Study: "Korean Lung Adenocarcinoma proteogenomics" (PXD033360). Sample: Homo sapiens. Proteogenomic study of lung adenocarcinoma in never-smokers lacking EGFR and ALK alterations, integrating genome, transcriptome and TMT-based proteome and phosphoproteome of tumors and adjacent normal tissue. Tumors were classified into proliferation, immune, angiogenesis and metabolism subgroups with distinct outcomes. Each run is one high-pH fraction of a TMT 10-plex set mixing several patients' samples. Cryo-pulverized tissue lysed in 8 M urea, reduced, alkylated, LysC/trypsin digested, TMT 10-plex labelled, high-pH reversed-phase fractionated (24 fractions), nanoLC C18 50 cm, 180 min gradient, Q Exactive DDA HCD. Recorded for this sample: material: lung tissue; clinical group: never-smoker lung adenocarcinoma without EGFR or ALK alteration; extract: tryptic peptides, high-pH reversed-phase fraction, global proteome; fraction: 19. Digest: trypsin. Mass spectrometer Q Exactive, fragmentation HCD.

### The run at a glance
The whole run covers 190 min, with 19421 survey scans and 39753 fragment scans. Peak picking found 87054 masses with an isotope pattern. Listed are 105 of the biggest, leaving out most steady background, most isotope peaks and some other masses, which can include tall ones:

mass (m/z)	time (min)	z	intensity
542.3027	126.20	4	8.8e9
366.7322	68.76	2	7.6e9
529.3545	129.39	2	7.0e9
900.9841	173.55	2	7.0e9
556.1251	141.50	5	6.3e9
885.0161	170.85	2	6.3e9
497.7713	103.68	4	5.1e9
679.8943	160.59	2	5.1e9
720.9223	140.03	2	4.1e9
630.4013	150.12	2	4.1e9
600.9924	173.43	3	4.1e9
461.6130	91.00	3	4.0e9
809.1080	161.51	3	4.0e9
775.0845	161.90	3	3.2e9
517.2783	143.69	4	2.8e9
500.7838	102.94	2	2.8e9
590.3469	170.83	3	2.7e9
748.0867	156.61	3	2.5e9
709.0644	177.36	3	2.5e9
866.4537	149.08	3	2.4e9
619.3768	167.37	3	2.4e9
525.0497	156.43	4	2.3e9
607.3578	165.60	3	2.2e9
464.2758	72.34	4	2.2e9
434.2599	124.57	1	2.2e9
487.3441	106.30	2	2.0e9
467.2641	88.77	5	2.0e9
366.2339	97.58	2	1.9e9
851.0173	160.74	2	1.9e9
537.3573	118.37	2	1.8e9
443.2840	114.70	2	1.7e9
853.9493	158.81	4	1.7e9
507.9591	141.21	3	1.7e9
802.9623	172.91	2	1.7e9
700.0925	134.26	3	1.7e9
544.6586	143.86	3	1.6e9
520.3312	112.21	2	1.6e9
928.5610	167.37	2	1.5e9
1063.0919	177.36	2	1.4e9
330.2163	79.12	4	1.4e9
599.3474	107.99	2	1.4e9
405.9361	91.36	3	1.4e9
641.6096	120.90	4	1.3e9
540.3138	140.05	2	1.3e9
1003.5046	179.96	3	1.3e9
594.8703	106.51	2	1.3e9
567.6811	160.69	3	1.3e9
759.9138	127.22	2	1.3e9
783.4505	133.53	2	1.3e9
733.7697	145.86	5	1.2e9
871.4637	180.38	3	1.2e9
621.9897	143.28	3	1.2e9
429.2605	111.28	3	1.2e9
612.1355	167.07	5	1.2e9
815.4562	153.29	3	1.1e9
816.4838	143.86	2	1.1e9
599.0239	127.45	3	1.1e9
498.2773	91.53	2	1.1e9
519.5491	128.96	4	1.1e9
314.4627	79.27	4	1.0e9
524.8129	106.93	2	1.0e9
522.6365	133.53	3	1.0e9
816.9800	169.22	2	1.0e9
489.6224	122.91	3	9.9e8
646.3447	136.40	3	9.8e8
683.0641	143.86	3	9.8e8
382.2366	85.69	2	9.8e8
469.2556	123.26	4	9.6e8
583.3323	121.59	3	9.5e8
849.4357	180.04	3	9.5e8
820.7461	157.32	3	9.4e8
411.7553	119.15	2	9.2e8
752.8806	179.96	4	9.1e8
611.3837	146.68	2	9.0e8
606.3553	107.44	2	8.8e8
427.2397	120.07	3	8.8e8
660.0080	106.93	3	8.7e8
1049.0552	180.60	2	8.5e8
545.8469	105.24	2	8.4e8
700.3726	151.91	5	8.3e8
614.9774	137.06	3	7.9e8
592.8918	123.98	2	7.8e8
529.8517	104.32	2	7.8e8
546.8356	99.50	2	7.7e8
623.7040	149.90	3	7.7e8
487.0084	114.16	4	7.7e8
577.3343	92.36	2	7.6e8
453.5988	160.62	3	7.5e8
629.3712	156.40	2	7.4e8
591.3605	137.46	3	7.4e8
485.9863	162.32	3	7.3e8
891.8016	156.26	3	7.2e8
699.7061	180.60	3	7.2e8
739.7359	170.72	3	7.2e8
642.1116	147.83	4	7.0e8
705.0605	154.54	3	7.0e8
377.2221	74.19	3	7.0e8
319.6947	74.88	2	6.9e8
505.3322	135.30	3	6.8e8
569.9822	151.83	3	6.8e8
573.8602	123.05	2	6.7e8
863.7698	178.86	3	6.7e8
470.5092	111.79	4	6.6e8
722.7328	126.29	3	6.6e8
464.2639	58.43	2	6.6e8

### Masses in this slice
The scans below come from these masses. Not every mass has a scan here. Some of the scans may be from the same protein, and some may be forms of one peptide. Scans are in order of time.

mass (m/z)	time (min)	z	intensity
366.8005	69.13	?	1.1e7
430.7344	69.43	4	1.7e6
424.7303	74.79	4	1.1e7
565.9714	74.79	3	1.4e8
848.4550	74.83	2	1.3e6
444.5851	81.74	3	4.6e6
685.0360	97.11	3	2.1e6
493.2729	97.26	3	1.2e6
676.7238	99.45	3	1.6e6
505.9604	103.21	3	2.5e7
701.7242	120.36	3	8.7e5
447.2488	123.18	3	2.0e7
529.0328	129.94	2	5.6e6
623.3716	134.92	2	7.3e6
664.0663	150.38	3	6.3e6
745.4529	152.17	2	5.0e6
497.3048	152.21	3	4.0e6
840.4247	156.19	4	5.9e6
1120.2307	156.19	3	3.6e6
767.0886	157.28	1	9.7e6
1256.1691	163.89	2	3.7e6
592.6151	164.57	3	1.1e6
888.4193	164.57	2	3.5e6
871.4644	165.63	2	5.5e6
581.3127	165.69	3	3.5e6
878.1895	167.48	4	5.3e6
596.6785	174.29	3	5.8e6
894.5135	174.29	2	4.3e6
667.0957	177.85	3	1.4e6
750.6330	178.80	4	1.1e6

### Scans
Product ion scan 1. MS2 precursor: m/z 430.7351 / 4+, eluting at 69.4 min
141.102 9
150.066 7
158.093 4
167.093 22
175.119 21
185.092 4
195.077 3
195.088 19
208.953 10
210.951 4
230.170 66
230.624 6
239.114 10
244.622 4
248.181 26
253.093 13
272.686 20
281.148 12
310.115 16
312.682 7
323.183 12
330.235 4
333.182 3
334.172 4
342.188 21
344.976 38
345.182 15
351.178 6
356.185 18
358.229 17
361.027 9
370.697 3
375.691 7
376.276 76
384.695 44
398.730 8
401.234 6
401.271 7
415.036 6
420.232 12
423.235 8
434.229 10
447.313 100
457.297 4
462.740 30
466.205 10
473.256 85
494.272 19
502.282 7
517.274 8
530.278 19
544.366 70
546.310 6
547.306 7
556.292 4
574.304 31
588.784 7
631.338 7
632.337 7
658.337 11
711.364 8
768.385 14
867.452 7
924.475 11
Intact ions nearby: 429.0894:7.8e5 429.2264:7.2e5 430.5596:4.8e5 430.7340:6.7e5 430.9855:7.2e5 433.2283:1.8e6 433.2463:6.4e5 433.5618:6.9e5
Explained peaks: 376.276: y1 +K[TMT6plex], 447.313: y2 +A, 544.366: y3 +P, 272.686: y3^2, 398.730: y5^2 +HD, 358.229: b1 +[TMT6plex]-Q, 473.256: b2 +D, 574.304: b3 +T, 711.364: b4 +H, 356.185: b4^2, 768.385: b5 +G, 384.695: b5^2, 867.452: b6 +V, 434.229: b6^2, 924.475: b7 +G, 462.740: b7^2, 588.784: b9^2 +HD, 556.292: b3-H2O, 375.691: b5-H2O^2, 330.235: a1, 546.310: a3, 167.093: int HG-CO, 195.088: int HG, 239.114: int TH, 253.093: int HD, 310.115: int GHD, 351.178: int HGVG, 230.170: cleaved tag
Candidate: [TMT6plex]-QDTHGVGHDPAK[TMT6plex] (0.99)
Protein: G patch domain-containing protein 4 (GPATCH4, Q5T3I0)

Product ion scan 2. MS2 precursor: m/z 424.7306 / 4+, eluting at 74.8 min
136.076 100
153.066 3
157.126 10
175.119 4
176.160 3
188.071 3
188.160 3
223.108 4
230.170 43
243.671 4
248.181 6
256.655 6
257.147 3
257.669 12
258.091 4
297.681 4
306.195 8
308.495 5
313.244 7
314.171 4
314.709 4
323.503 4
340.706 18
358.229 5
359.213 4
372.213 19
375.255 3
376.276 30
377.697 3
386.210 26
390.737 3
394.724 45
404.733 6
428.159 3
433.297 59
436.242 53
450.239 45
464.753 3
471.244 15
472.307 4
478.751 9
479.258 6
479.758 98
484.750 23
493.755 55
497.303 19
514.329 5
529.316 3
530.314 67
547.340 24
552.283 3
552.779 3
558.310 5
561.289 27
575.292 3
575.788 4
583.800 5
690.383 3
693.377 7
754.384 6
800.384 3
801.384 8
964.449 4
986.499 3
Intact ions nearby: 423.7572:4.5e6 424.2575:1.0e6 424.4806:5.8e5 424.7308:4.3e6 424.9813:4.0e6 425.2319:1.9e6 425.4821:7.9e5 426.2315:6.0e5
Explained peaks: 376.276: y1 +K[TMT6plex], 433.297: y2 +G, 547.340: y3 +N, 358.229: b1 +[TMT6plex]-Q, 514.329: b2 +R, 257.669: b2^2, 306.195: b3^2 +P, 386.210: b4^2 +C[Carbamidomethyl], 450.239: b5^2 +Q, 986.499: b6 +S, 493.755: b6^2, 575.292: b7^2 +Y, 530.314: y3-NH3, 693.377: y4-NH3, 497.303: b2-NH3, 297.681: b3-NH3^2, 754.384: b4-NH3, 377.697: b4-NH3^2, 484.750: b6-H2O^2, 258.091: int PC[Carbamidomethyl], 136.076: immonium Y, 230.170: cleaved tag, 575.788: b7^2 M+1
Candidate: [TMT6plex]-QRPC[Carbamidomethyl]QSYNGK[TMT6plex] (0.99)
Protein: Tetraspanin-8 (TSPAN8, P19075)

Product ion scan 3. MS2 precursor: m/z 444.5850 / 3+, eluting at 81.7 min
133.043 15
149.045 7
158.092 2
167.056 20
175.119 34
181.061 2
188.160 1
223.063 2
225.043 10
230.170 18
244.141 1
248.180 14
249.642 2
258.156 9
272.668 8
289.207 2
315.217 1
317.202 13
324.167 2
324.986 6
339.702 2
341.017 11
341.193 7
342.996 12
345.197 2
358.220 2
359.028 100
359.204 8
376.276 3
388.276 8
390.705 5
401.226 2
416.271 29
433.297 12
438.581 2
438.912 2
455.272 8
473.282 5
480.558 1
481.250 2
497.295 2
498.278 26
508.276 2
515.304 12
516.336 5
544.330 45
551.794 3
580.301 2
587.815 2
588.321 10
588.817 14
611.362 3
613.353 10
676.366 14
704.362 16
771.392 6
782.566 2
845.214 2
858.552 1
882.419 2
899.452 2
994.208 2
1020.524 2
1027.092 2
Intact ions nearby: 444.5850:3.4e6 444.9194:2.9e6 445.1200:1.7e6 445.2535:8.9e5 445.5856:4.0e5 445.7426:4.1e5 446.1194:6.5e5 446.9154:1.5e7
Explained peaks: 175.119: y1 +R, 515.304: y4 +PSR, 258.156: y4^2, 508.276: y8^2, 317.202: b1 +[TMT6plex]-S, 416.271: b2 +V, 544.330: b3 +Q, 704.362: b4 +C[Carbamidomethyl], 158.092: y1-NH3, 401.226: y3-NH3, 497.295: y4-H2O, 498.278: y4-NH3, 249.642: y4-NH3^2, 611.362: y5-NH3, 771.392: y6-NH3, 899.452: y7-NH3, 289.207: a1, 388.276: a2, 516.336: a3, 676.366: a4, 438.581: parent-H2O^3, 438.912: parent-NH3^3, 341.193: int PSR, 133.043: immonium C(cam), 230.170: cleaved tag
Candidate: [TMT6plex]-SVQC[Carbamidomethyl]LPSRR (0.99)
Protein: Sushi repeat-containing protein SRPX2 (SRPX2, O60687)

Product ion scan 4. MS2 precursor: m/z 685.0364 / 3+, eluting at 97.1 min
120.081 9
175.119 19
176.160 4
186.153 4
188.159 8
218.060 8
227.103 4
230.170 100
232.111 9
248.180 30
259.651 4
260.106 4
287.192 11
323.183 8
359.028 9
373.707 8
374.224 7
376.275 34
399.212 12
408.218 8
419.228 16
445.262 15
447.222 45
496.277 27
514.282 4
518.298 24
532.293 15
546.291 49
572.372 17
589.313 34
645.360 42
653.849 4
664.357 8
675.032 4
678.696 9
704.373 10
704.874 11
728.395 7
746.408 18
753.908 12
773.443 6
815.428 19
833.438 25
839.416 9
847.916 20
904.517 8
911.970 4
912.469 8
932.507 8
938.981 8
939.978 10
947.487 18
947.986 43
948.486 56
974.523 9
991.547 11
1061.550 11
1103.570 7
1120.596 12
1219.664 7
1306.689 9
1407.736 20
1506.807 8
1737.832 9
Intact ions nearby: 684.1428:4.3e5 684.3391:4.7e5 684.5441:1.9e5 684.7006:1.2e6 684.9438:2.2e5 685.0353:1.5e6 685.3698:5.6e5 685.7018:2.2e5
Explained peaks: 376.275: y1 +K[TMT6plex], 904.517: y6, 991.547: y7 +S, 496.277: y7^2, 1120.596: y8 +E, 1219.664: y9 +V, 1306.689: y10 +S, 653.849: y10^2, 1407.736: y11 +T, 704.373: y11^2, 1506.807: y12 +V, 753.908: y12^2, 287.192: b1 +[TMT6plex]-G, 447.222: b2 +C[Carbamidomethyl], 546.291: b3 +V, 645.360: b4 +V, 746.408: b5 +T, 833.438: b6 +S, 932.507: b7 +V, 1061.550: b8 +E, 572.372: y3-NH3, 773.443: y5-NH3, 974.523: y7-NH3, 1103.570: y8-NH3, 728.395: b5-H2O, 815.428: b6-H2O, 419.228: a2, 518.298: a3, 678.696: parent-H2O^3, 232.111: int C[Carbamidomethyl]V-CO, 260.106: int C[Carbamidomethyl]V, 230.170: cleaved tag, 704.874: y11^2 M+1
Candidate: [TMT6plex]-GC[Carbamidomethyl]VVTSVESNSNGRK[TMT6plex] picked at isotope +1 (0.99)
Protein: Pleckstrin (PLEK, P08567)

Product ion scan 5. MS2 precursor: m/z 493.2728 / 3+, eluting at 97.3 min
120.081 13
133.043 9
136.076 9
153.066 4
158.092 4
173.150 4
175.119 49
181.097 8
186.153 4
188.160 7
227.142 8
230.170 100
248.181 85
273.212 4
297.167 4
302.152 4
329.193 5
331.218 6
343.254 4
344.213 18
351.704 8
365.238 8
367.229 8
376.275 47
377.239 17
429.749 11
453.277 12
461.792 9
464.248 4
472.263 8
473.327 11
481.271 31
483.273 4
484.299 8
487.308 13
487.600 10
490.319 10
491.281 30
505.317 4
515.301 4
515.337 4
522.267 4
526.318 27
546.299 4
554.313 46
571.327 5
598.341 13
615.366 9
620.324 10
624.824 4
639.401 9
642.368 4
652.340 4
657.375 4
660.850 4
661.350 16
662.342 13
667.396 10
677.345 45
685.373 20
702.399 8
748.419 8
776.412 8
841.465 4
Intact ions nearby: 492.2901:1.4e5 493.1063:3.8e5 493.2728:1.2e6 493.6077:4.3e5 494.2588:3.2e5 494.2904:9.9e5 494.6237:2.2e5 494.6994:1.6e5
Explained peaks: 175.119: y1 +R, 331.218: y2 +R, 615.366: y5 +NAV, 702.399: y6 +S, 351.704: y6^2, 429.749: y8^2 +GV, 377.239: b1 +[TMT6plex]-F, 491.281: b2 +N, 620.324: b3 +E, 677.345: b4 +G, 776.412: b5 +V, 158.092: y1-NH3, 484.299: y4-NH3, 598.341: y5-NH3, 685.373: y6-NH3, 841.465: y8-NH3, 748.419: a5, 487.600: parent-NH3^3, 120.081: immonium F, 230.170: cleaved tag
Candidate: [TMT6plex]-FNEGVSNAVRR (0.99)
Protein: Chromosome transmission fidelity protein 18 homolog (CHTF18, Q8WVB6)

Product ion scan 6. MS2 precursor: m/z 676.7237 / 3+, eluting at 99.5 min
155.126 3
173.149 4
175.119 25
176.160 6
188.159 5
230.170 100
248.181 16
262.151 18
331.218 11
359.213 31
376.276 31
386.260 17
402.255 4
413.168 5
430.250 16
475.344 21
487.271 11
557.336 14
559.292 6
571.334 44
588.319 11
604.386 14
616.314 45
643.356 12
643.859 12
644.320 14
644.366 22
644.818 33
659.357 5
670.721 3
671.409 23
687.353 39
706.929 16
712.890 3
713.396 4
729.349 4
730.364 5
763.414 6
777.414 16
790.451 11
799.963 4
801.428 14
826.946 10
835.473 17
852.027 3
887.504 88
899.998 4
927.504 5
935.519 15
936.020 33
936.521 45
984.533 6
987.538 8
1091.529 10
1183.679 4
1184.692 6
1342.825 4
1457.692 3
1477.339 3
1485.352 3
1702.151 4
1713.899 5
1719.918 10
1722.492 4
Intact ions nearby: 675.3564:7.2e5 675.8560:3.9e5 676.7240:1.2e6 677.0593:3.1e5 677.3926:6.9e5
Explained peaks: 376.276: y1 +K[TMT6plex], 475.344: y2 +V, 604.386: y3 +E, 790.451: y5 +GE, 887.504: y6 +P, 671.409: y8^2 +PK[TMT6plex], 706.929: y9^2 +A, 799.963: y11^2 +GE, 835.473: y12^2 +A, 359.213: b1 +[TMT6plex]-E, 430.250: b2 +A, 487.271: b3 +G, 616.314: b4 +E, 687.353: b5 +A, 571.334: b7^2 +PK[TMT6plex], 712.890: b10^2 +PGE, 777.414: b11^2 +E, 826.946: b12^2 +V, 331.218: a1, 402.255: a2, 588.319: a4, 659.357: a5, 670.721: parent-H2O^3, 413.168: int PGEE, 230.170: cleaved tag, 713.396: b10^2 M+1
Candidate: [TMT6plex]-EAGEAPK[TMT6plex]PGEEVK[TMT6plex] (0.99)
Protein: PH and SEC7 domain-containing protein 4 (PSD4, Q8NDX1)

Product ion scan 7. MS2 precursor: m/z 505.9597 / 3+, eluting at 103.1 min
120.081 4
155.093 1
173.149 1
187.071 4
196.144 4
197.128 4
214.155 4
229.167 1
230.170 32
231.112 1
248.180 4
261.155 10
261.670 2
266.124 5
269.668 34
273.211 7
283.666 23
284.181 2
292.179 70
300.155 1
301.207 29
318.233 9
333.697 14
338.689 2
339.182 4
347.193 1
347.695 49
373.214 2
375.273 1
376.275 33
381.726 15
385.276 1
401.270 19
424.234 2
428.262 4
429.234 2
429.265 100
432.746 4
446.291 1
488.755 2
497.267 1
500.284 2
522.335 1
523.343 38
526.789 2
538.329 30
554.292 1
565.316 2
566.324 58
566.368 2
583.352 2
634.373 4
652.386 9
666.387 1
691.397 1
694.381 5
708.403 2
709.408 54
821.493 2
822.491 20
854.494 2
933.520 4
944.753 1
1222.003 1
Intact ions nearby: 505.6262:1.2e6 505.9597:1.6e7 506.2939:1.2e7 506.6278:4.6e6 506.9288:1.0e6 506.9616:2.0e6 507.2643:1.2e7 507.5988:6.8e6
Explained peaks: 376.275: y1 +K[TMT6plex], 523.343: y2 +F, 652.386: y3 +E, 709.408: y4 +G, 822.491: y5 +L, 301.207: b1 +[TMT6plex]-A, 429.265: b2 +Q, 566.324: b3 +H, 283.666: b3^2, 694.381: b4 +Q, 347.695: b4^2, 432.746: b6^2 +LG, 497.267: b7^2 +E, 634.373: y3-H2O, 691.397: y4-H2O, 933.520: y6-NH3, 338.689: b4-H2O^2, 339.182: b4-NH3^2, 424.234: b6-NH3^2, 488.755: b7-NH3^2, 273.211: a1, 401.270: a2, 538.329: a3, 666.387: a4, 500.284: parent-NH3^3, 187.071: int GE, 266.124: int QH, 300.155: int LGE, 120.081: immonium F, 230.170: cleaved tag
Candidate: [TMT6plex]-AQHQLGEFK[TMT6plex] (0.99)
Protein: Nuclear pore complex protein Nup93 (NUP93, Q8N1F7)

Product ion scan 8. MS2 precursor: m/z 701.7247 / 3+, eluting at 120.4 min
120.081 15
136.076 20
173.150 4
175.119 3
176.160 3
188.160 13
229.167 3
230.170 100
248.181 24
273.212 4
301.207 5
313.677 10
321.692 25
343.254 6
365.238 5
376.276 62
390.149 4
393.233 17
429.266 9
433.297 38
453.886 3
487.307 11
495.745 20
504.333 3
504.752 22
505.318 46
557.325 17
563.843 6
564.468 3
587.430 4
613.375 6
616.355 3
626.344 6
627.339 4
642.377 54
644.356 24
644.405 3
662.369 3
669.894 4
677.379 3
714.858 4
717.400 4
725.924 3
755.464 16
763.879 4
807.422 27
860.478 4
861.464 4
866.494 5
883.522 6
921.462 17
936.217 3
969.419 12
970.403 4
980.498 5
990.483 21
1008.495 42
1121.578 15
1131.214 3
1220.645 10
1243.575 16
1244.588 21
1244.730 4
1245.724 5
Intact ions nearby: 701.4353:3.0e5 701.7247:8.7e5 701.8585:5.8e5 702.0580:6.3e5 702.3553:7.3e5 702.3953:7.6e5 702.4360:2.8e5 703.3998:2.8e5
Explained peaks: 376.276: y1 +K[TMT6plex], 505.318: y2 +E, 642.377: y3 +H, 321.692: y3^2, 755.464: y4 +I, 883.522: y5 +Q, 301.207: b1 +[TMT6plex]-A, 429.266: b2 +Q, 557.325: b3 +Q, 644.356: b4 +S, 807.422: b5 +Y, 921.462: b6 +N, 1008.495: b7 +S, 1121.578: b8 +I, 1220.645: b9 +V, 487.307: y2-H2O, 866.494: y5-NH3, 626.344: b4-H2O, 990.483: b7-H2O, 273.212: a1, 980.498: a7, 136.076: immonium Y, 230.170: cleaved tag
Candidate: [TMT6plex]-AQQSYNSIVQIHEK[TMT6plex] (0.99)
Protein: Ubiquitin-conjugating enzyme E2 Q2 (UBE2Q2, Q8WVN8)

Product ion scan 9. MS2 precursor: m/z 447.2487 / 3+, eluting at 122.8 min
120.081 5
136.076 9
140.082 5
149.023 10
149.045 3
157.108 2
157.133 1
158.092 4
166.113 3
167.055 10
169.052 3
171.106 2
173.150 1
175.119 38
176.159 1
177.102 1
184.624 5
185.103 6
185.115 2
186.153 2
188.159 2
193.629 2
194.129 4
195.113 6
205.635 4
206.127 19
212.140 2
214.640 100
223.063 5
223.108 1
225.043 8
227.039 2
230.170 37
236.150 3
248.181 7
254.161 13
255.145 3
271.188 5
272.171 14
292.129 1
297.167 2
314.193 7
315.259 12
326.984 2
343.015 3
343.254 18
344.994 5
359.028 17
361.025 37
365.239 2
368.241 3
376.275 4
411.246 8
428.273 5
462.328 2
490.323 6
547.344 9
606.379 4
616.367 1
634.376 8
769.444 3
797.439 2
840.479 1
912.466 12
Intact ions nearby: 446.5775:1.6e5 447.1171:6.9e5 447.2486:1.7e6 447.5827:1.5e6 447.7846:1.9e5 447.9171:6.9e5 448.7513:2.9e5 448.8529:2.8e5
Explained peaks: 175.119: y1 +R, 166.113: y2^2 +R, 428.273: y3 +P, 214.640: y3^2, 343.254: b1 +[TMT6plex]-I, 490.323: b2 +F, 547.344: b3 +G, 634.376: b4 +S, 797.439: b5 +Y, 912.466: b6 +D, 157.108: y1-H2O, 158.092: y1-NH3, 314.193: y2-NH3, 411.246: y3-NH3, 206.127: y3-NH3^2, 616.367: b4-H2O, 315.259: a1, 462.328: a2, 606.379: a4, 769.444: a5, 254.161: int PR, 292.129: int FGS, 120.081: immonium F, 136.076: immonium Y, 230.170: cleaved tag
Candidate: [TMT6plex]-IFGSYDPRR (0.99)
Protein: Cathepsin G (CTSG, P08311)

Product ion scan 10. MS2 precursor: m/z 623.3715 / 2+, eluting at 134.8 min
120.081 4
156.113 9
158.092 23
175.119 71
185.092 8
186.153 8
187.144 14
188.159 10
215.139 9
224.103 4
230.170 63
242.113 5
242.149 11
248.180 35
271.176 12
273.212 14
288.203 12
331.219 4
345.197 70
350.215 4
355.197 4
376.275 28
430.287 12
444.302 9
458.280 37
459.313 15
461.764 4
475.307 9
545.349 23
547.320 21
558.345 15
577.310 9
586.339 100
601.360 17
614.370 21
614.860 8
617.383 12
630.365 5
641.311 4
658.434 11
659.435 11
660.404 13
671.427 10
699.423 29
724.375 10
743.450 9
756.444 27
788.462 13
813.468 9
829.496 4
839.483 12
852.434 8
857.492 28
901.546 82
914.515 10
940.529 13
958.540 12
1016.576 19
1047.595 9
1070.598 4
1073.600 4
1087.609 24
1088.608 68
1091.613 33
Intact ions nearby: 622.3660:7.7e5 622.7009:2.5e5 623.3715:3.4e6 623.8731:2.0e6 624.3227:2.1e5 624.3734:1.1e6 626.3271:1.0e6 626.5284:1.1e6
Explained peaks: 175.119: y1 +R, 288.203: y2 +L, 547.320: y5 +GTT, 660.404: y6 +I, 788.462: y7 +Q, 901.546: y8 +L, 345.197: b1 +[TMT6plex]-D, 458.280: b2 +L, 586.339: b3 +Q, 699.423: b4 +I, 756.444: b5 +G, 857.492: b6 +T, 958.540: b7 +T, 158.092: y1-NH3, 271.176: y2-NH3, 839.483: b6-H2O, 940.529: b7-H2O, 430.287: a2, 558.345: a3, 671.427: a4, 829.496: a6, 614.370: parent-H2O^2, 614.860: parent-NH3^2, 187.144: int TL-CO, 215.139: int TL, 242.149: int LQ, 230.170: cleaved tag
Candidate: [TMT6plex]-DLQIGTTLR (0.99)
Protein: Ubiquitin carboxyl-terminal hydrolase 8 (USP8, P40818)

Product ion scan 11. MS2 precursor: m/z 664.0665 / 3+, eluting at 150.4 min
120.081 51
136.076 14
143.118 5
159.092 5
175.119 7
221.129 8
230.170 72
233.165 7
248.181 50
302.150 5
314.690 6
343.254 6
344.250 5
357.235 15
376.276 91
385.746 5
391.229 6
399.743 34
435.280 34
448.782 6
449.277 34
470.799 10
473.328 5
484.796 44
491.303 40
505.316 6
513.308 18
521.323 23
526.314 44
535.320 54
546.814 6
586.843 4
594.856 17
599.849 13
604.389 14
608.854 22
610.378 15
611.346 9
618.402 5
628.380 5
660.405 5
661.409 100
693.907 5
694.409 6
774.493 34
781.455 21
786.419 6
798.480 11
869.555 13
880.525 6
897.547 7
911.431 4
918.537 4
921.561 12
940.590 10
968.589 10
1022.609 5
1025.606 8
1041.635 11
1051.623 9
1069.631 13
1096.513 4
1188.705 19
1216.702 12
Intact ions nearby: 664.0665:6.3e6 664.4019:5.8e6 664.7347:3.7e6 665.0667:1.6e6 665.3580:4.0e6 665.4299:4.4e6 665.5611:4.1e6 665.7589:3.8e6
Explained peaks: 376.276: y1 +K[TMT6plex], 491.303: y2 +D, 604.389: y3 +L, 661.409: y4 +G, 774.493: y5 +I, 921.561: y6 +F, 1022.609: y7 +T, 314.690: b3^2 +[TMT6plex]-RQN, 798.480: b5 +IG, 399.743: b5^2, 897.547: b6 +V, 449.277: b6^2, 968.589: b7 +A, 484.796: b7^2, 1069.631: b8 +T, 535.320: b8^2, 1216.702: b9 +F, 608.854: b9^2, 693.907: b11^2 +IG, 611.346: b3-NH3, 781.455: b5-NH3, 391.229: b5-NH3^2, 880.525: b6-NH3, 1051.623: b8-H2O, 526.314: b8-H2O^2, 599.849: b9-H2O^2, 869.555: a6, 940.590: a7, 1041.635: a8, 1188.705: a9, 120.081: immonium F, 230.170: cleaved tag, 694.409: b11^2 M+1
Candidate: [TMT6plex]-RQNIGVATFIGLDK[TMT6plex] (0.99)
Protein: Structural maintenance of chromosomes protein 4 (SMC4, Q9NTJ3)

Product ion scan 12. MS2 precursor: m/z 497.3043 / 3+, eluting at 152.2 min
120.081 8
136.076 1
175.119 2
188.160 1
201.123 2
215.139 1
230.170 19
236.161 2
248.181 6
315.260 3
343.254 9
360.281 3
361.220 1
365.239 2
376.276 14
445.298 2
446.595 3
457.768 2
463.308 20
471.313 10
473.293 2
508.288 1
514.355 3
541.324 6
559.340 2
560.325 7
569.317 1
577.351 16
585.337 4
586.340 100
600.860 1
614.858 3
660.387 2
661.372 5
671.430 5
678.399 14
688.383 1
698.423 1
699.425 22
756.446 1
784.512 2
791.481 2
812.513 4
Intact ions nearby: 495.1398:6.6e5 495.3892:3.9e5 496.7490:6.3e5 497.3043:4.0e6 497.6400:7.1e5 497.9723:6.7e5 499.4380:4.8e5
Explained peaks: 376.276: y1 +K[TMT6plex], 463.308: y2 +S, 577.351: y3 +N, 678.399: y4 +T, 791.481: y5 +L, 343.254: b1 +[TMT6plex]-L, 471.313: b2 +Q, 586.340: b3 +D, 699.425: b4 +I, 812.513: b5 +L, 445.298: y2-H2O, 559.340: y3-H2O, 560.325: y3-NH3, 660.387: y4-H2O, 661.372: y4-NH3, 569.317: b3-NH3, 315.260: a1, 671.430: a4, 784.512: a5, 215.139: int LT, 230.170: cleaved tag
Candidate: [TMT6plex]-LQDILTNSK[TMT6plex] (0.99)
Protein: GRIP1-associated protein 1 (GRIPAP1, Q4V328)

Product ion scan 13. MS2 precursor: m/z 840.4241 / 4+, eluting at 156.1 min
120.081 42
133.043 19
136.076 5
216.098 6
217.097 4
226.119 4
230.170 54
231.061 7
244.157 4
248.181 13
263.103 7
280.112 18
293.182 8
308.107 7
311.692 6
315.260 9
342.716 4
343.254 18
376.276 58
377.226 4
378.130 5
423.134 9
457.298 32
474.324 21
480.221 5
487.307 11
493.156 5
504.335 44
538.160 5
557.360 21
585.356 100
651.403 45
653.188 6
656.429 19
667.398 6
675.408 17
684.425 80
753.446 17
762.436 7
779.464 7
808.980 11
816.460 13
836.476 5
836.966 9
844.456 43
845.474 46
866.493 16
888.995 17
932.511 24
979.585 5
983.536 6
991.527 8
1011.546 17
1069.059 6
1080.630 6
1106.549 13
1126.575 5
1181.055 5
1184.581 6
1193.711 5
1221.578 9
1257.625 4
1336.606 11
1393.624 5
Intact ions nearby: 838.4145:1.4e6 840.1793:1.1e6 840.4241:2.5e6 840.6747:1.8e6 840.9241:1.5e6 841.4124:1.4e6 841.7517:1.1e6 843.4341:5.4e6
Explained peaks: 376.276: y1 +K[TMT6plex], 504.335: y2 +Q, 651.403: y3 +F, 779.464: y4 +Q, 866.493: y5 +S, 979.585: y6 +L, 1080.630: y7 +T, 1193.711: y8 +L, 675.408: y9^2 +R, 845.474: y12^2 +PQD, 888.995: y13^2 +S, 932.511: y14^2 +S, 1011.546: y16^2 +GT, 1069.059: y17^2 +D, 1126.575: y18^2 +D, 1257.625: y20^2 +FD, 343.254: b1 +[TMT6plex]-L, 457.298: b2 +N, 585.356: b3 +Q, 684.425: b4 +V, 844.456: b5 +C[Carbamidomethyl], 991.527: b6 +F, 1106.549: b7 +D, 1221.578: b8 +D, 1336.606: b9 +D, 1393.624: b10 +G, 487.307: y2-NH3, 244.157: y2-NH3^2, 762.436: y4-NH3, 836.476: y12-H2O^2, 836.966: y12-NH3^2, 667.398: b4-NH3, 1181.055: b19-H2O^2, 315.260: a1, 557.360: a3, 656.429: a4, 816.460: a5, 216.098: int SQ, 226.119: int PQ, 231.061: int DD, 263.103: int FD, 280.112: int C[Carbamidomethyl]F-CO, 308.107: int C[Carbamidomethyl]F, 378.130: int FDD, 423.134: int C[Carbamidomethyl]FD, 493.156: int FDDD, 538.160: int C[Carbamidomethyl]FDD, 120.081: immonium F, 133.043: immonium C(cam), 230.170: cleaved tag
Candidate: [TMT6plex]-LNQVC[Carbamidomethyl]FDDDGTSSPQDRLTLSQFQK[TMT6plex] picked at isotope +1 (0.99)
Protein: Nuclear pore complex protein Nup93 (NUP93, Q8N1F7)

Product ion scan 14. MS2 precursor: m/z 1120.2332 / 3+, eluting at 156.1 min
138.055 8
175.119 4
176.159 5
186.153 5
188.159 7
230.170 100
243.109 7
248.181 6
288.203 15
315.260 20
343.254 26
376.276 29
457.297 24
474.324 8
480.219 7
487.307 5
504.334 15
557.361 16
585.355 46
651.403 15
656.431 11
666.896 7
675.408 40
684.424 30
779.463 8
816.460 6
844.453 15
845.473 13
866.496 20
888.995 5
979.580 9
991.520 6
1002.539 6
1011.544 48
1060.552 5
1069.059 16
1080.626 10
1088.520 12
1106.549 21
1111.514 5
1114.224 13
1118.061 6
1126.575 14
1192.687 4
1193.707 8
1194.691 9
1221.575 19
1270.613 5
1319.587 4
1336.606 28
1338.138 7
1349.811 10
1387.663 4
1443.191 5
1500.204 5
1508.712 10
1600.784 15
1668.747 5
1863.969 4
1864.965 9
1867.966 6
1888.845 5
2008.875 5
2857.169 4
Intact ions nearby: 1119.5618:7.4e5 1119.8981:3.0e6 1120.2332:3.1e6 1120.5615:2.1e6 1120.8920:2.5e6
Explained peaks: 376.276: y1 +K[TMT6plex], 504.334: y2 +Q, 651.403: y3 +F, 779.463: y4 +Q, 866.496: y5 +S, 979.580: y6 +L, 1080.626: y7 +T, 1193.707: y8 +L, 1349.811: y9 +R, 675.408: y9^2, 845.473: y12^2 +PQD, 888.995: y13^2 +S, 1011.544: y16^2 +GTS, 1069.059: y17^2 +D, 1126.575: y18^2 +D, 343.254: b1 +[TMT6plex]-L, 457.297: b2 +N, 585.355: b3 +Q, 684.424: b4 +V, 844.453: b5 +C[Carbamidomethyl], 991.520: b6 +F, 1106.549: b7 +D, 1221.575: b8 +D, 1336.606: b9 +D, 1668.747: b13, 2008.875: b16 +PQD, 487.307: y2-NH3, 666.896: y9-NH3^2, 1002.539: y16-H2O^2, 1060.552: y17-NH3^2, 1118.061: y18-NH3^2, 1319.587: b9-NH3, 315.260: a1, 557.361: a3, 656.431: a4, 816.460: a5, 1114.224: parent-NH3^3, 243.109: int NQ, 230.170: cleaved tag
Candidate: [TMT6plex]-LNQVC[Carbamidomethyl]FDDDGTSSPQDRLTLSQFQK[TMT6plex] picked at isotope +1 (0.99)
Protein: Nuclear pore complex protein Nup93 (NUP93, Q8N1F7)

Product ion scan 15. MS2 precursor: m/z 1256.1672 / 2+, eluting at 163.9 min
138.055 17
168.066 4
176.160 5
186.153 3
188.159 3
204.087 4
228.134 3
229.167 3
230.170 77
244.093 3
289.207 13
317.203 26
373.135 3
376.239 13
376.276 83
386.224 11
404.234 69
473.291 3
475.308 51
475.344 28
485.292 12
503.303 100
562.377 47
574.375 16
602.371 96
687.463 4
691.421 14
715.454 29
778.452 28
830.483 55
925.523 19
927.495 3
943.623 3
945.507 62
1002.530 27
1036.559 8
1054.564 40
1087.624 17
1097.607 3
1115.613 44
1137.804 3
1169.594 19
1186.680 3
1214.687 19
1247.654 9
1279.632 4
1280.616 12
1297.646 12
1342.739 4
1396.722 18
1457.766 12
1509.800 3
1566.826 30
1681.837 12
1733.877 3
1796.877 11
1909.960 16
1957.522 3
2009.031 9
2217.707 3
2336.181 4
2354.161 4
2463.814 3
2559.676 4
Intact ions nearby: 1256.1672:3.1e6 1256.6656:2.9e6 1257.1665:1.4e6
Explained peaks: 376.276: y1 +K[TMT6plex], 475.344: y2 +V, 562.377: y3 +S, 691.421: y4 +E, 778.452: y5 +S, 925.523: y6 +F, 1054.564: y7 +E, 1169.594: y8 +D, 1297.646: y9 +Q, 1396.722: y10 +V, 1509.800: y11 +L, 1566.826: y12 +G, 1681.837: y13 +D, 1796.877: y14 +D, 1909.960: y15 +L, 2009.031: y16 +V, 317.203: b1 +[TMT6plex]-S, 404.234: b2 +S, 503.303: b3 +V, 602.371: b4 +V, 715.454: b5 +L, 830.483: b6 +D, 945.507: b7 +D, 1002.530: b8 +G, 1115.613: b9 +L, 1214.687: b10 +V, 1342.739: b11 +Q, 1457.766: b12 +D, 1733.877: b14 +EF, 1036.559: y7-H2O, 1279.632: y9-H2O, 1280.616: y9-NH3, 386.224: b2-H2O, 485.292: b3-H2O, 927.495: b7-H2O, 1097.607: b9-H2O, 289.207: a1, 376.239: a2, 475.308: a3, 574.375: a4, 687.463: a5, 1087.624: a9, 1247.654: parent-NH3^2, 228.134: int VQ, 244.093: int QD, 373.135: int QDE, 230.170: cleaved tag
Candidate: [TMT6plex]-SSVVLDDGLVQDEFSESVK[TMT6plex] (0.99)
Protein: Leucyl-cystinyl aminopeptidase (LNPEP, Q9UIQ6)

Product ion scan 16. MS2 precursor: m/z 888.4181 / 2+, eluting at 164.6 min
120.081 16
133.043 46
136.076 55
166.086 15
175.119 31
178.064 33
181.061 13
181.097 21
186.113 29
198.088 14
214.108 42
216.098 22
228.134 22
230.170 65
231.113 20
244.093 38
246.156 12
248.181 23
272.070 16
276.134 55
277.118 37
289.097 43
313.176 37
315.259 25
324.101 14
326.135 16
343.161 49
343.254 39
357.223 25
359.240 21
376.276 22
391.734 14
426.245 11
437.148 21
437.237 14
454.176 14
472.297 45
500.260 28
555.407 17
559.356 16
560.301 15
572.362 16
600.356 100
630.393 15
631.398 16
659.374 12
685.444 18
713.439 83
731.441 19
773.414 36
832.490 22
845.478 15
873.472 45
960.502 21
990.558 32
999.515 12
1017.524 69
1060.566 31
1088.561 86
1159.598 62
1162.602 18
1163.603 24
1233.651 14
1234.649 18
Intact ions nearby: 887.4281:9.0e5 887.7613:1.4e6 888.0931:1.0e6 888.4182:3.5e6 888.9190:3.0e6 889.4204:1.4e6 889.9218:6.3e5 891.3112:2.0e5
Explained peaks: 166.086: y1 +F, 454.176: y3 +C[Carbamidomethyl]Q, 343.254: b1 +[TMT6plex]-I, 472.297: b2 +E, 600.356: b3 +Q, 713.439: b4 +L, 873.472: b5 +C[Carbamidomethyl], 960.502: b6 +S, 1017.524: b7 +G, 1088.561: b8 +A, 1159.598: b9 +A, 276.134: y2-H2O, 277.118: y2-NH3, 437.148: y3-NH3, 999.515: b7-H2O, 315.259: a1, 572.362: a3, 685.444: a4, 845.478: a5, 1060.566: a8, 198.088: int SGA-H2O, 216.098: int SGA, 289.097: int C[Carbamidomethyl]Q, 324.101: int YC[Carbamidomethyl], 120.081: immonium F, 133.043: immonium C(cam), 136.076: immonium Y, 230.170: cleaved tag
Candidate: [TMT6plex]-IEQLC[Carbamidomethyl]SGAAYC[Carbamidomethyl]QF (0.99)
Protein: Microtubule-associated protein RP/EB family member 1 (MAPRE1, Q15691) (or a close relative)

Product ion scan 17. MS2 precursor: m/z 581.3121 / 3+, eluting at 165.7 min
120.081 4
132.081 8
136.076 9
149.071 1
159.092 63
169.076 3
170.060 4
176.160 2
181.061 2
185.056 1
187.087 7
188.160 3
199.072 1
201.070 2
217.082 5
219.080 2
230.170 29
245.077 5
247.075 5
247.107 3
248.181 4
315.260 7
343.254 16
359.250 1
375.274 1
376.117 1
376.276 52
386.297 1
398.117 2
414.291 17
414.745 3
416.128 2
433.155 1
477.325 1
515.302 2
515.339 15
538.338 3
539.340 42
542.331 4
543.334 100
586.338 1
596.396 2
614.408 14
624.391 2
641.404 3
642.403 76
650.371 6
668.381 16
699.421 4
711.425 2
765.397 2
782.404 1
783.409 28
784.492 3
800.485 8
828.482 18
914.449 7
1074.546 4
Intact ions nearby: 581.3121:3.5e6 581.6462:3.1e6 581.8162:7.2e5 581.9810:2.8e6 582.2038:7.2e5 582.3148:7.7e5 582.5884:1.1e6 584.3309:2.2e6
Explained peaks: 376.276: y1 +K[TMT6plex], 539.340: y2 +Y, 668.381: y3 +E, 783.409: y4 +D, 914.449: y5 +M, 343.254: b1 +[TMT6plex]-L, 414.291: b2 +A, 543.334: b3 +E, 642.403: b4 +V, 828.482: b5 +W, 1074.546: b7 +MD, 359.250: y1-NH3, 650.371: y3-H2O, 765.397: y4-H2O, 624.391: b4-H2O, 315.260: a1, 386.297: a2, 515.339: a3, 614.408: a4, 800.485: a5, 217.082: int DE-CO, 219.080: int MD-CO, 245.077: int DE, 247.075: int MD, 376.117: int MDE, 433.155: int WMD, 136.076: immonium Y, 159.092: immonium W, 230.170: cleaved tag
Candidate: [TMT6plex]-LAEVWMDEYK[TMT6plex] (0.99)
Protein: Polypeptide N-acetylgalactosaminyltransferase 3 (GALNT3, Q14435)

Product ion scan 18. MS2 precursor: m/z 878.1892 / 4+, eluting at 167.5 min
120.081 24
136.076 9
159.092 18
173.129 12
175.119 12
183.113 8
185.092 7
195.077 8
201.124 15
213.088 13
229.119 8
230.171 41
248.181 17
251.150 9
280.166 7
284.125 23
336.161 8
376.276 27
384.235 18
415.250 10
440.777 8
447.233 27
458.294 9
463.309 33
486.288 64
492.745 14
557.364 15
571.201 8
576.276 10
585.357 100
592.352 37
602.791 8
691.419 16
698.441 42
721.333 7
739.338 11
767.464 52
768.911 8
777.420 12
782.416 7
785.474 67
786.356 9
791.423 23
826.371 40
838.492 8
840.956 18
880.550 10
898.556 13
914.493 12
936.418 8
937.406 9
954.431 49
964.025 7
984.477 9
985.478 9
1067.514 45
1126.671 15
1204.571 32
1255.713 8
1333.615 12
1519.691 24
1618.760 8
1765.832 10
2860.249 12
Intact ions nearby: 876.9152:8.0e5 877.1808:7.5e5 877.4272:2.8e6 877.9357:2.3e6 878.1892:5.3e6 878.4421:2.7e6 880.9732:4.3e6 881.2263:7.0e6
Explained peaks: 175.119: y1 +R, 447.233: y4 +GQS, 576.276: y5 +E, 739.338: y6 +Y, 826.371: y7 +S, 954.431: y8 +Q, 1067.514: y9 +L, 1204.571: y10 +H, 602.791: y10^2, 1333.615: y11 +E, 1519.691: y12 +W, 1618.760: y13 +V, 1765.832: y14 +F, 415.250: b3 +[TMT6plex]-AGG, 486.288: b4 +A, 585.357: b5 +V, 698.441: b6 +L, 785.474: b7 +S, 898.556: b8 +I, 1126.671: b10 +LD, 1255.713: b11 +E, 721.333: y6-H2O, 936.418: y8-H2O, 937.406: y8-NH3, 767.464: b7-H2O, 880.550: b8-H2O, 458.294: a4, 557.364: a5, 173.129: int LS-CO, 183.113: int LS-H2O, 201.124: int LS, 229.119: int LD, 251.150: int HL, 120.081: immonium F, 136.076: immonium Y, 159.092: immonium W, 230.171: cleaved tag
Candidate: [TMT6plex]-AGGAVLSILDEM[Oxidation]ENVFVWEHLQSYEGQSR (0.99)
Protein: C-type mannose receptor 2 (MRC2, Q9UBG0)

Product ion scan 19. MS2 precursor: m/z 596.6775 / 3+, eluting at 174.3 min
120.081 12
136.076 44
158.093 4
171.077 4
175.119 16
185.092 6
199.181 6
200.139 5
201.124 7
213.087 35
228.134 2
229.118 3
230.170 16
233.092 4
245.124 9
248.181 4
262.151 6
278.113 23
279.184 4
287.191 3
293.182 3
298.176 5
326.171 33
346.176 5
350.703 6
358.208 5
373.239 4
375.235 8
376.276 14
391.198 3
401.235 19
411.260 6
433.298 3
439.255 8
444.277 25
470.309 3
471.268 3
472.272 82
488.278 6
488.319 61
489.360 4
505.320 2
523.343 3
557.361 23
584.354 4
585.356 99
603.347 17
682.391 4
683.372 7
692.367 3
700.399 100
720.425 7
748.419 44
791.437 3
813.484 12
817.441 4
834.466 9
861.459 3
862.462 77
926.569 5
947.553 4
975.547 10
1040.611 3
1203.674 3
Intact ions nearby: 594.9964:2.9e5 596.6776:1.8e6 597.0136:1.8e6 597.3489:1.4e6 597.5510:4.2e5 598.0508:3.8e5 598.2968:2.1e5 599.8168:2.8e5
Explained peaks: 175.119: y1 +R, 262.151: y2 +S, 375.235: y3 +I, 488.319: y4 +I, 603.347: y5 +D, 700.399: y6 +P, 350.703: y6^2, 813.484: y7 +L, 926.569: y8 +L, 1040.611: y9 +N, 1203.674: y10 +Y, 287.191: b1 +[TMT6plex]-G, 401.235: b2 +N, 472.272: b3 +A, 585.356: b4 +I, 748.419: b5 +Y, 862.462: b6 +N, 975.547: b7 +L, 158.093: y1-NH3, 245.124: y2-NH3, 358.208: y3-NH3, 470.309: y4-H2O, 682.391: y6-H2O, 683.372: y6-NH3, 373.239: a2, 444.277: a3, 557.361: a4, 720.425: a5, 834.466: a6, 947.553: a7, 185.092: int PD-CO, 200.139: int NL-CO, 201.124: int IS, 213.087: int PD, 228.134: int NL, 229.118: int DI, 278.113: int YN, 326.171: int LPD, 391.198: int IYN, 439.255: int LLPD, 136.076: immonium Y, 230.170: cleaved tag
Candidate: [TMT6plex]-GNAIYNLLPDIISR (0.99)
Protein: Condensin complex subunit 1 (NCAPD2, Q15021)

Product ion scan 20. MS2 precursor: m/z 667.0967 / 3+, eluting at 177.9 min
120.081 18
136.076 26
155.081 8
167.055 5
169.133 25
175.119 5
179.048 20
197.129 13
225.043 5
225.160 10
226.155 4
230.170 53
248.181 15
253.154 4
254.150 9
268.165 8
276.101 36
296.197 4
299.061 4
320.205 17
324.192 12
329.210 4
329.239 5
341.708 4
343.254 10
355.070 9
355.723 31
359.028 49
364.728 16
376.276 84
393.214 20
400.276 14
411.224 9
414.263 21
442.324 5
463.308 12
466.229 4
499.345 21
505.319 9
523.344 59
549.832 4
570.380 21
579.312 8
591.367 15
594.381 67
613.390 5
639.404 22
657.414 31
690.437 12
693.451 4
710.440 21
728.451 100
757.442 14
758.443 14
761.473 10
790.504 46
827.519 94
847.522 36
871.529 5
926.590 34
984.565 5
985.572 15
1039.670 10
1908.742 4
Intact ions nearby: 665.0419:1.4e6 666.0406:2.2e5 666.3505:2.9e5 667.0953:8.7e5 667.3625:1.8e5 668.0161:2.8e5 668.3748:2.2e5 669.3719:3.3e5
Explained peaks: 376.276: y1 +K[TMT6plex], 523.344: y2 +F, 594.381: y3 +A, 693.451: y4 +V, 790.504: y5 +P, 847.522: y6 +G, 329.239: b1 +[TMT6plex]-V, 400.276: b2 +A, 499.345: b3 +V, 570.380: b4 +A, 657.414: b5 +S, 728.451: b6 +A, 827.519: b7 +V, 926.590: b8 +V, 1039.670: b9 +L, 639.404: b5-H2O, 710.440: b6-H2O, 155.081: int GP, 169.133: int PV-CO, 197.129: int PV, 254.150: int GPV, 268.165: int LGP, 120.081: immonium F, 230.170: cleaved tag
Candidate: [TMT6plex]-VAVASAVVLLGPVAFK[TMT6plex] (0.99)
Protein: Molybdenum cofactor biosynthesis protein 1 (MOCS1, Q9NZB8)

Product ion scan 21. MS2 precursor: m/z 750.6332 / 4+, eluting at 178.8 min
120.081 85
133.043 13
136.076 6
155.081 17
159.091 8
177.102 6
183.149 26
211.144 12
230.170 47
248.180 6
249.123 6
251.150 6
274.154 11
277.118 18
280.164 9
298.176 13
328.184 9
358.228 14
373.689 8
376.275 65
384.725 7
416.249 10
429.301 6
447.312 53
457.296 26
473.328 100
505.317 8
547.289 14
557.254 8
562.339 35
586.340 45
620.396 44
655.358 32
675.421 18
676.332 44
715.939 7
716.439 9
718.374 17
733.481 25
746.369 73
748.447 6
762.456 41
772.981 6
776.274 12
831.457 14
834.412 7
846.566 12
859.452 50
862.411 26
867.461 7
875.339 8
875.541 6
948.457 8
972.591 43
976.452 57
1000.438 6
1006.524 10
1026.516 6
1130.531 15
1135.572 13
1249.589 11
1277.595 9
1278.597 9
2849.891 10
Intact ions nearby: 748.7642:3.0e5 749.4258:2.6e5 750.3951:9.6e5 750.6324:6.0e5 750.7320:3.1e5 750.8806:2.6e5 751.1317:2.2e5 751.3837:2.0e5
Explained peaks: 376.275: y1 +K[TMT6plex], 473.328: y2 +P, 620.396: y3 +F, 733.481: y4 +I, 846.566: y5 +L, 358.228: b2 +[TMT6plex]-GA, 457.296: b3 +V, 586.340: b4 +E, 746.369: b5 +C[Carbamidomethyl], 859.452: b6 +L, 1006.524: b7 +F, 1135.572: b8 +E, 429.301: a3, 718.374: a5, 831.457: a6, 249.123: int FE-CO, 251.150: int HL, 277.118: int FE, 120.081: immonium F, 133.043: immonium C(cam), 230.170: cleaved tag
Candidate: [TMT6plex]-GAVEC[Carbamidomethyl]LFEMGFEEGETHLIFPK[TMT6plex] picked at isotope +1 (0.99)
Protein: Peptide-N(4)-(N-acetyl-beta-glucosaminyl)asparagine amidase (NGLY1, Q96IV0)

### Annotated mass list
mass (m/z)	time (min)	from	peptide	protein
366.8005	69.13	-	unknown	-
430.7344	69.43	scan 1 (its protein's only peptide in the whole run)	[TMT6plex]-QDTHGVGHDPAK[TMT6plex]	GPATCH4 (rests on one peptide)
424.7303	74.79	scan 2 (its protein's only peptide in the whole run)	[TMT6plex]-QRPC[Carbamidomethyl]QSYNGK[TMT6plex]	TSPAN8 (rests on one peptide)
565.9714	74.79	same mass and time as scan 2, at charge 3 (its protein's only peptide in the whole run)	[TMT6plex]-QRPC[Carbamidomethyl]QSYNGK[TMT6plex]	TSPAN8 (rests on one peptide)
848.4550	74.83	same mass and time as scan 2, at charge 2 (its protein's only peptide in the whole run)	[TMT6plex]-QRPC[Carbamidomethyl]QSYNGK[TMT6plex]	TSPAN8 (rests on one peptide)
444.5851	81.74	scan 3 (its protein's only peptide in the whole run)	[TMT6plex]-SVQC[Carbamidomethyl]LPSRR	SRPX2 (rests on one peptide)
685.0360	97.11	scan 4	[TMT6plex]-GC[Carbamidomethyl]VVTSVESNSNGRK[TMT6plex] picked at isotope +1	PLEK
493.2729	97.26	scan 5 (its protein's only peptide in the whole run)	[TMT6plex]-FNEGVSNAVRR	CHTF18 (rests on one peptide)
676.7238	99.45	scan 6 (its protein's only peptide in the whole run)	[TMT6plex]-EAGEAPK[TMT6plex]PGEEVK[TMT6plex]	PSD4 (rests on one peptide)
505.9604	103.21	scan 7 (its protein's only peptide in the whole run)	[TMT6plex]-AQHQLGEFK[TMT6plex]	NUP93 (rests on one peptide)
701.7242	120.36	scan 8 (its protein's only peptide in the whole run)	[TMT6plex]-AQQSYNSIVQIHEK[TMT6plex]	UBE2Q2 (rests on one peptide)
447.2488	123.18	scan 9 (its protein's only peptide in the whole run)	[TMT6plex]-IFGSYDPRR	CTSG (rests on one peptide)
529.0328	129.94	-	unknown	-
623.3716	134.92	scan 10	[TMT6plex]-DLQIGTTLR	USP8
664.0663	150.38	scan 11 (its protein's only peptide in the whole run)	[TMT6plex]-RQNIGVATFIGLDK[TMT6plex]	SMC4 (rests on one peptide)
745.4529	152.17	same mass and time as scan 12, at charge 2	[TMT6plex]-LQDILTNSK[TMT6plex]	GRIPAP1
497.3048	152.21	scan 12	[TMT6plex]-LQDILTNSK[TMT6plex]	GRIPAP1
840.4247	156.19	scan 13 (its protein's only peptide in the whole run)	[TMT6plex]-LNQVC[Carbamidomethyl]FDDDGTSSPQDRLTLSQFQK[TMT6plex] picked at isotope +1	NUP93 (rests on one peptide)
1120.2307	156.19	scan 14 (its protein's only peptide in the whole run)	[TMT6plex]-LNQVC[Carbamidomethyl]FDDDGTSSPQDRLTLSQFQK[TMT6plex] picked at isotope +1	NUP93 (rests on one peptide)
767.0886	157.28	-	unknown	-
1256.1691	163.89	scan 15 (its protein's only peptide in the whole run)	[TMT6plex]-SSVVLDDGLVQDEFSESVK[TMT6plex]	LNPEP (rests on one peptide)
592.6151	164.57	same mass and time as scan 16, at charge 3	[TMT6plex]-IEQLC[Carbamidomethyl]SGAAYC[Carbamidomethyl]QF	MAPRE1 (or a close relative)
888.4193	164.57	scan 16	[TMT6plex]-IEQLC[Carbamidomethyl]SGAAYC[Carbamidomethyl]QF	MAPRE1 (or a close relative)
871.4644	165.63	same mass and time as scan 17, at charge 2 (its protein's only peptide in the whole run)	[TMT6plex]-LAEVWMDEYK[TMT6plex]	GALNT3 (rests on one peptide)
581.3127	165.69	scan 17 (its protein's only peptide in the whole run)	[TMT6plex]-LAEVWMDEYK[TMT6plex]	GALNT3 (rests on one peptide)
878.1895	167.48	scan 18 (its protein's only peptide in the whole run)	[TMT6plex]-AGGAVLSILDEM[Oxidation]ENVFVWEHLQSYEGQSR	MRC2 (rests on one peptide)
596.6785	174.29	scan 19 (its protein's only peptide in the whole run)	[TMT6plex]-GNAIYNLLPDIISR	NCAPD2 (rests on one peptide)
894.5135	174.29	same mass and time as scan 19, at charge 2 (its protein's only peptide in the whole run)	[TMT6plex]-GNAIYNLLPDIISR	NCAPD2 (rests on one peptide)
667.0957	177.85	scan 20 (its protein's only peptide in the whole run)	[TMT6plex]-VAVASAVVLLGPVAFK[TMT6plex]	MOCS1 (rests on one peptide)
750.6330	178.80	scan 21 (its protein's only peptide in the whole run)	[TMT6plex]-GAVEC[Carbamidomethyl]LFEMGFEEGETHLIFPK[TMT6plex] picked at isotope +1	NGLY1 (rests on one peptide)

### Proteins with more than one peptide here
- Scans 7, 13 and 14: 2 peptides of Nuclear pore complex protein Nup93 (NUP93, Q8N1F7). These scans cover residues 341-349 and 418-442 of its 819 residues.